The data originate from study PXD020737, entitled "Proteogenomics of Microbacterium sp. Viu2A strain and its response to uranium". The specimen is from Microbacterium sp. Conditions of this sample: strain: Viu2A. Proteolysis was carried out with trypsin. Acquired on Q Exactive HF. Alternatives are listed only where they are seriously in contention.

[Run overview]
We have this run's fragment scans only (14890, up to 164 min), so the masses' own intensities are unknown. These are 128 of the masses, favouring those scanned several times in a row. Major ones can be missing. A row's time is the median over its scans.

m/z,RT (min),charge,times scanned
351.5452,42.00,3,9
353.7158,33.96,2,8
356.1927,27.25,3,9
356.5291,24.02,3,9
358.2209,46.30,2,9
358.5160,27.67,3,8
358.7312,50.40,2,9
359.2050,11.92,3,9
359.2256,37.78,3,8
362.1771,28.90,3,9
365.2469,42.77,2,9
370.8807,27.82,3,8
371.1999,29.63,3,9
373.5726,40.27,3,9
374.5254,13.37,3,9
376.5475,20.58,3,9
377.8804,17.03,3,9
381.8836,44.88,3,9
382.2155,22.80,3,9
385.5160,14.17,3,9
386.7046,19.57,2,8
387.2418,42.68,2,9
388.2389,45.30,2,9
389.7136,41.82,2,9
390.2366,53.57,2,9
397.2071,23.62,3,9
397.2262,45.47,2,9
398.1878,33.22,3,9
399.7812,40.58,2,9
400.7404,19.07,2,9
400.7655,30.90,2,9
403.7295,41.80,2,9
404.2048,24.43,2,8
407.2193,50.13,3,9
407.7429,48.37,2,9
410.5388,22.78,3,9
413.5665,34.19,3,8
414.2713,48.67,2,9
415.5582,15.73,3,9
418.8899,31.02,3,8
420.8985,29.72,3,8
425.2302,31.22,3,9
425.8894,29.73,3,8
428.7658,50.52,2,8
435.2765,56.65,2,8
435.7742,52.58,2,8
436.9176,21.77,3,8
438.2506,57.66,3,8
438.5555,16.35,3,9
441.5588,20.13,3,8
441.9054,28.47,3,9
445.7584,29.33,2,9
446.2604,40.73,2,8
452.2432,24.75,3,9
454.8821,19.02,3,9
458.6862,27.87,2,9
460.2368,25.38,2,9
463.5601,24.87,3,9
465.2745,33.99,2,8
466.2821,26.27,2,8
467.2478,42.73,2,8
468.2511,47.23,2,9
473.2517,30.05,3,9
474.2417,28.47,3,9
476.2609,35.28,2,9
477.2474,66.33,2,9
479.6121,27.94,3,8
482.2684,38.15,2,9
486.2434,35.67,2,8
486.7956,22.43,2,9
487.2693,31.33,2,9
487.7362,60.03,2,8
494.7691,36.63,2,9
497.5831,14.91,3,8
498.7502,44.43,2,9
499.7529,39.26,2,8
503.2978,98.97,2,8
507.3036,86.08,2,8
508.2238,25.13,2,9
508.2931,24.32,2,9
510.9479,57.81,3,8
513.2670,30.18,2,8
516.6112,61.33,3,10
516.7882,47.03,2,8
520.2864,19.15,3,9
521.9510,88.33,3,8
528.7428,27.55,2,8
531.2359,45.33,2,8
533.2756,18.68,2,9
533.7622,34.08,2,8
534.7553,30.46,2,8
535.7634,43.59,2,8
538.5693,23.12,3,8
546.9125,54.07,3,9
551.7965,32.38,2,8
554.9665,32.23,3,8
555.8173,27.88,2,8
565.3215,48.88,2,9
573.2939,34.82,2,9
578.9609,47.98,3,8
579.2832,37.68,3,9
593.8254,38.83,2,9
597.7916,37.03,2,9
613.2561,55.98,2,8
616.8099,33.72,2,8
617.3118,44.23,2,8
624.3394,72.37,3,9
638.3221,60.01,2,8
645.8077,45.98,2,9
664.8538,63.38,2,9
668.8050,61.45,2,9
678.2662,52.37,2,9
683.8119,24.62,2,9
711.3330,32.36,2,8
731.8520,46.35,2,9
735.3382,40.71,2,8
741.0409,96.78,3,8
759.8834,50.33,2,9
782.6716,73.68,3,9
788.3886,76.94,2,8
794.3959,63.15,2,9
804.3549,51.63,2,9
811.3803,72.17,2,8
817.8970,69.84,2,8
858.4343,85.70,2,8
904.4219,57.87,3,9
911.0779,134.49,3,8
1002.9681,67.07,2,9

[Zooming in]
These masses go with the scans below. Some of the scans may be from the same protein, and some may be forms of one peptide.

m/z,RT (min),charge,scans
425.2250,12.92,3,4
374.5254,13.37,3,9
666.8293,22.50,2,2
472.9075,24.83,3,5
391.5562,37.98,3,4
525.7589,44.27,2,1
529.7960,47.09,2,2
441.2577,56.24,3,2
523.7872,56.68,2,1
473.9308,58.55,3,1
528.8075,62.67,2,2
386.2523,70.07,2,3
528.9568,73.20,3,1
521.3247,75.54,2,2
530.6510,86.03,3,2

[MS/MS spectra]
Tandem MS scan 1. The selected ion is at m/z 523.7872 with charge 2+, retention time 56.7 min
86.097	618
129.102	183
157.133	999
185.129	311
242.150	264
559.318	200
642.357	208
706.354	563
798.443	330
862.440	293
Interpreted peaks:
* 86.10 = immonium L/I
* 157.13 = a2
* 185.13 = b2
* 242.15 = b3
* 559.32 = y5
* 642.36 = y6-CH4SO
* 706.35 = y6
* 798.44 = y8-CH4SO
* 862.44 = y8
What it could be: {"ALGVM[Oxidation]VEGVR": "90%"}
Protein: Exodeoxyribonuclease III (PWF71_15720, A0AAJ5VAL3, Microbacterium maritypicum)

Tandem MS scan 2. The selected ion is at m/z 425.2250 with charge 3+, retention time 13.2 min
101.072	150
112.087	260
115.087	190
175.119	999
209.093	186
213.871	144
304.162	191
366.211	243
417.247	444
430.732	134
Interpreted peaks:
* 101.07 = a1
* 112.09 = immonium R-NH3
* 175.12 = y1
* 304.16 = y2
* 366.21 = y6^2
* 417.25 = y3
* 430.73 = y7^2
What it could be: {"QREESARLER": "99%"}
Protein: DivIVA domain-containing protein (NMQ05_07210, A0ACD4B9V8, Microbacterium maritypicum)

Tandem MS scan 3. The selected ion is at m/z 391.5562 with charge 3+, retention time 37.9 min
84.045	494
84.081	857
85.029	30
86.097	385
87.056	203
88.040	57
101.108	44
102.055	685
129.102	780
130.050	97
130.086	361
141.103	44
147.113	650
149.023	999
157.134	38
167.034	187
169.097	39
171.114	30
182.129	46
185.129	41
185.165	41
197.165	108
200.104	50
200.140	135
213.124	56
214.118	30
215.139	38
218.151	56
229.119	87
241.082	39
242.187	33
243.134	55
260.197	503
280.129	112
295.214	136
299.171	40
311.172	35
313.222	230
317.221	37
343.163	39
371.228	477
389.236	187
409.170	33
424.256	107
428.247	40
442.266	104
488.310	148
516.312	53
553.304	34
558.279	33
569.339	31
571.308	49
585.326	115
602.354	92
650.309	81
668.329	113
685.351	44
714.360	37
Interpreted peaks:
* 84.05 = immonium E-H2O
* 84.08 = immonium K-NH3
* 86.10 = immonium L/I
* 87.06 = immonium N
* 101.11 = a1
* 102.06 = immonium E
* 129.10 = y1-H2O
* 130.09 = y1-NH3
* 147.11 = y1
* 157.13 = int AL-CO
* 182.13 = b2-H2O
* 185.13 = int AL
* 200.14 = b2
* 213.12 = b4-NH3^2
* 214.12 = int NV
* 215.14 = int LE-CO
* 229.12 = int VE
* 242.19 = y2-H2O
* 243.13 = int LE
* 260.20 = y2
* 295.21 = b3-H2O
* 313.22 = b3
* 343.16 = int ENV
* 371.23 = y3-H2O
* 389.24 = y3
* 424.26 = b4-H2O
* 442.27 = b4
* 488.31 = y4
* 571.31 = b5
* 585.33 = y5-NH3
* 602.35 = y5
* 668.33 = b6-NH3
* 685.35 = b6
* 714.36 = y6-NH3
What it could be: {"KALEENVELK": "99%"}
Protein: DivIVA domain-containing protein (NMQ05_07210, A0ACD4B9V8, Microbacterium maritypicum)

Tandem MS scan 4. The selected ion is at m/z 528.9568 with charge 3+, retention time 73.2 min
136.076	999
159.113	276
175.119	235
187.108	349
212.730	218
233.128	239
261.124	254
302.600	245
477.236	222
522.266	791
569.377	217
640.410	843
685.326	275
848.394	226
Interpreted peaks:
* 136.08 = immonium Y
* 175.12 = y1
* 233.13 = int PY-CO
* 261.12 = int PY
* 522.27 = y4
* 569.38 = b5
* 640.41 = b6
* 685.33 = y5
* 848.39 = y6
What it could be: {"RITVVAPYYPYSR": "99%"}
Protein: Ribose-phosphate diphosphokinase (NMQ05_06000, A0ACD4B9B2, Microbacterium maritypicum)

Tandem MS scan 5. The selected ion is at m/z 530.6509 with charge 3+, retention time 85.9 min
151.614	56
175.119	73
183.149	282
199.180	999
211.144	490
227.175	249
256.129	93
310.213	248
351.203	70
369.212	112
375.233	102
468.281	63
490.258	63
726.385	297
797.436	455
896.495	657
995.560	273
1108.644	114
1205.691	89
Interpreted peaks:
* 175.12 = y1
* 183.15 = int PL-CO
* 199.18 = a2
* 211.14 = int PL
* 227.18 = b2
* 256.13 = int SAP
* 310.21 = int PLV
* 369.21 = int LSAP
* 375.23 = y3
* 490.26 = y4
* 726.39 = y6
* 797.44 = y7
* 896.50 = y8
* 995.56 = y9
* 1108.64 = y10
* 1205.69 = y11
What it could be: {"LLSAPLVVAHVDVTR": "99%"}
Protein: Universal stress protein (NMQ05_02110, A0ACD4B7J3, Microbacterium maritypicum)

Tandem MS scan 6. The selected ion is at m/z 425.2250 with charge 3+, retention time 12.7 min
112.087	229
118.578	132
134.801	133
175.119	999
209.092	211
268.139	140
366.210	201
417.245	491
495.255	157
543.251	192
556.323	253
The same precursor as scan 2. The peaks in common include scan 2's y1, y3 and y6^2.
Interpreted peaks:
* 112.09 = immonium R-NH3
* 175.12 = y1
* 268.14 = b2-NH3
* 366.21 = y6^2
* 417.25 = y3
* 495.26 = y8^2
* 543.25 = b4
* 556.32 = y4-NH3
What it could be: {"QREESARLER": "90%"}
Protein: DivIVA domain-containing protein (NMQ05_07210, A0ACD4B9V8, Microbacterium maritypicum)

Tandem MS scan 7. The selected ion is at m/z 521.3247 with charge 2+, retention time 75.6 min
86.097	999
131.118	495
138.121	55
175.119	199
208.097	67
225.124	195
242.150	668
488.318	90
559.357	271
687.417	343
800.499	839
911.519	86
Interpreted peaks:
* 86.10 = immonium L/I
* 175.12 = y1
* 225.12 = b2-NH3
* 242.15 = b2
* 488.32 = y4
* 559.36 = y5
* 687.42 = y6
* 800.50 = y7
What it could be: {"LQLQASLIR": "99%"}
Protein: Histidine ammonia-lyase (hutH, A0AAD3ZXZ2, Microbacterium maritypicum)

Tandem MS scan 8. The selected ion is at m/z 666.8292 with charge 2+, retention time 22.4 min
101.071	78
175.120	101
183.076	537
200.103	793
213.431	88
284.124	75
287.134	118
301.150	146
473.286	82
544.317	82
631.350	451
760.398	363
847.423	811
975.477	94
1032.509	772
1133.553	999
Interpreted peaks:
* 101.07 = immonium Q
* 175.12 = y1
* 183.08 = b2-NH3
* 200.10 = b2
* 284.12 = b3-NH3
* 287.13 = int QTG
* 301.15 = b3
* 473.29 = y4
* 544.32 = y5
* 631.35 = y6
* 760.40 = y7
* 847.42 = y8
* 975.48 = y9
* 1032.51 = y10
* 1133.55 = y11
What it could be: {"AQTGQSESAANLR": "99%"}
Protein: Histidine ammonia-lyase (hutH, A0AAD3ZXZ2, Microbacterium maritypicum)

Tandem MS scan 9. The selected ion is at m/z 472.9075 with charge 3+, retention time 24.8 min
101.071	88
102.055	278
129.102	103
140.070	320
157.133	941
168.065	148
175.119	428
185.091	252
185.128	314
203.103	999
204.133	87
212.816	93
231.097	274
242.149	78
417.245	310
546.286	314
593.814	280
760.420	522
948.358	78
Interpreted peaks:
* 101.07 = immonium Q
* 102.06 = immonium E
* 175.12 = y1
* 203.10 = a2
* 231.10 = b2
* 417.25 = y3
* 546.29 = y4
* 593.81 = y9^2
What it could be: {"TEEQRQVEIER": "90%"}
Protein: Protein GrpE (grpE, A0AAJ5VAQ6, Microbacterium maritypicum)

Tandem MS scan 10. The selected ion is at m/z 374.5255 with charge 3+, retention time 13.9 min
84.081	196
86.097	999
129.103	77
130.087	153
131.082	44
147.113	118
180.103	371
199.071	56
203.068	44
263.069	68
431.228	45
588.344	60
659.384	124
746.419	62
Interpreted peaks:
* 84.08 = immonium K-NH3
* 86.10 = immonium L/I
* 129.10 = y1-H2O
* 130.09 = y1-NH3
* 147.11 = y1
* 203.07 = int DS
* 263.07 = int M[Oxidation]D
* 431.23 = y8^2
* 588.34 = y5
* 659.38 = y6
* 746.42 = y7
What it could be: {"IM[Oxidation]DSAGRVEK": "99%"}
Protein: Large ribosomal subunit protein bL31B (rpmE2, A0A4Y4B7S2, Microbacterium maritypicum)

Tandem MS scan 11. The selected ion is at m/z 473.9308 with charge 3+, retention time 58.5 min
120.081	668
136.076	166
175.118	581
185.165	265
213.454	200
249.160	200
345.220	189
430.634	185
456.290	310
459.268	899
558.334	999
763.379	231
Interpreted peaks:
* 120.08 = immonium F
* 175.12 = y1
* 345.22 = y3
* 459.27 = y4
* 558.33 = y5
* 763.38 = b7
What it could be: {"AM[Oxidation]KPTAFVVNVAR": "90%"}
Protein: Phosphoglycerate dehydrogenase (serA, A0ACD4B1K4, Microbacterium maritypicum)

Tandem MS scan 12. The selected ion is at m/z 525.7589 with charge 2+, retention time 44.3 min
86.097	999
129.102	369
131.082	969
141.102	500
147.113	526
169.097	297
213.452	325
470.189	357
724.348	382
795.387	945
Interpreted peaks:
* 86.10 = immonium L/I
* 129.10 = y1-H2O
* 131.08 = a2
* 141.10 = int PA-CO
* 147.11 = y1
* 169.10 = int PA
* 470.19 = int PAADD
* 724.35 = y6
* 795.39 = y7
What it could be: {"ASPAADDYLK": "90%"}
Protein: Metal-dependent transcriptional regulator (NMQ05_16485, A0ACD4B5F3, Microbacterium maritypicum)

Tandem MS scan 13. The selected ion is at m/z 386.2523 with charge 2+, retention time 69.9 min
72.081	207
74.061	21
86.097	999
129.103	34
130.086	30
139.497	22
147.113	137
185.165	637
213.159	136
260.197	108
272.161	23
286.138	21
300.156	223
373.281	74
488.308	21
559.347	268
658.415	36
Interpreted peaks:
* 72.08 = immonium V
* 86.10 = immonium L/I
* 129.10 = y1-H2O
* 130.09 = y1-NH3
* 147.11 = y1
* 185.17 = a2
* 213.16 = b2
* 260.20 = y2
* 286.14 = int VAD
* 300.16 = int ADL
* 373.28 = y3
* 488.31 = y4
* 559.35 = y5
* 658.42 = y6
What it could be: {"LVADLLK": "99%"}
Protein: Ribose-phosphate diphosphokinase (NMQ05_06000, A0ACD4B9B2, Microbacterium maritypicum)

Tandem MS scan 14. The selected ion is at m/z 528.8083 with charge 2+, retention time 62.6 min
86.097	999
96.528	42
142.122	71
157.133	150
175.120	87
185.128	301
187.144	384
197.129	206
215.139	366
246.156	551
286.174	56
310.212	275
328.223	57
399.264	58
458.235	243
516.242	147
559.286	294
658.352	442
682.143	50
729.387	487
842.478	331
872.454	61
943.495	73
Interpreted peaks:
* 86.10 = immonium L/I
* 157.13 = int LA-CO
* 175.12 = y1
* 185.13 = int LA
* 187.14 = a2
* 197.13 = b2-H2O
* 215.14 = b2
* 246.16 = y2
* 286.17 = int TLA
* 310.21 = b3-H2O
* 328.22 = b3
* 399.26 = b4
* 458.24 = y4
* 559.29 = y5
* 658.35 = y6
* 729.39 = y7
* 842.48 = y8
What it could be: {"LTLAVTPDAR": "99%"}
Protein: AAA domain-containing protein (F6W70_00990, A0AAD3ZYJ2, Microbacterium maritypicum)

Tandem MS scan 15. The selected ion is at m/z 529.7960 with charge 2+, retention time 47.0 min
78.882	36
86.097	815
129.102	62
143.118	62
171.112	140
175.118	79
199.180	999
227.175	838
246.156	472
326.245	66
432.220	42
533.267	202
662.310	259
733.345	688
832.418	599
Interpreted peaks:
* 86.10 = immonium L/I
* 143.12 = int VA-CO
* 171.11 = int VA
* 175.12 = y1
* 199.18 = a2
* 227.18 = b2
* 246.16 = y2
* 326.25 = b3
* 432.22 = y4
* 533.27 = y5
* 662.31 = y6
* 733.35 = y7
* 832.42 = y8
What it could be: {"LLVAETADAR": "99%"}
Protein: UPF0256 protein (MLI01_14770, A0A4Y4B787, Microbacterium maritypicum)

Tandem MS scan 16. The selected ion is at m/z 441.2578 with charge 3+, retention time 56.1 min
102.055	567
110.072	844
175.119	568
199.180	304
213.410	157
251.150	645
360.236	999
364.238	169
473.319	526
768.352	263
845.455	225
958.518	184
Interpreted peaks:
* 102.06 = immonium E
* 110.07 = immonium H
* 175.12 = y1
* 199.18 = a2
* 251.15 = int LH
* 360.24 = y3
* 364.24 = b3
* 473.32 = y4
* 845.46 = y7
* 958.52 = y8
What it could be: {"LLHLENELGKR": "99%"}
Protein: AAA domain-containing protein (F6W70_00990, A0AAD3ZYJ2, Microbacterium maritypicum)

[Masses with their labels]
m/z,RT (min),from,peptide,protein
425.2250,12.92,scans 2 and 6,QREESARLER,DivIVA domain-containing protein (A0ACD4B9V8)
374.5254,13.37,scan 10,IM[Oxidation]DSAGRVEK,rpmE2
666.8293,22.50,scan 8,AQTGQSESAANLR,hutH
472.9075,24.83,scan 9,TEEQRQVEIER,grpE
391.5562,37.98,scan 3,KALEENVELK,DivIVA domain-containing protein (A0ACD4B9V8)
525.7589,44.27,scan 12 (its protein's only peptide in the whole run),ASPAADDYLK,Metal-dependent transcriptional regulator (A0ACD4B5F3) (rests on one peptide)
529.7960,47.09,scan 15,LLVAETADAR,UPF0256 protein (A0A4Y4B787)
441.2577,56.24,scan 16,LLHLENELGKR,AAA domain-containing protein (A0AAD3ZYJ2)
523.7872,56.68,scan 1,ALGVM[Oxidation]VEGVR,Exodeoxyribonuclease III (A0AAJ5VAL3)
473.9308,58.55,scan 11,AM[Oxidation]KPTAFVVNVAR,serA
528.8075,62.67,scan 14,LTLAVTPDAR,AAA domain-containing protein (A0AAD3ZYJ2)
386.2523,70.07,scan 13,LVADLLK,Ribose-phosphate diphosphokinase (A0ACD4B9B2)
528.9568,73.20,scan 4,RITVVAPYYPYSR,Ribose-phosphate diphosphokinase (A0ACD4B9B2)
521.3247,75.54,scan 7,LQLQASLIR,hutH
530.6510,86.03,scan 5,LLSAPLVVAHVDVTR,Universal stress protein (A0ACD4B7J3)

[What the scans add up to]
- Scans 2, 3 and 6: 2 peptides of DivIVA domain-containing protein (NMQ05_07210, A0ACD4B9V8, Microbacterium maritypicum). These scans cover residues 40-49 and 138-147 of its 198 residues.
- Scans 4 and 13: 2 peptides of Ribose-phosphate diphosphokinase (NMQ05_06000, A0ACD4B9B2, Microbacterium maritypicum). These scans cover residues 108-120 and 135-141 of its 344 residues.
- Scans 7 and 8: 2 peptides of Histidine ammonia-lyase (hutH, A0AAD3ZXZ2, Microbacterium maritypicum). These scans cover residues 77-85 and 250-262 of its 513 residues.
- Scans 14 and 16: 2 peptides of AAA domain-containing protein (F6W70_00990, A0AAD3ZYJ2, Microbacterium maritypicum). These scans cover residues 418-428 and 648-657 of its 735 residues.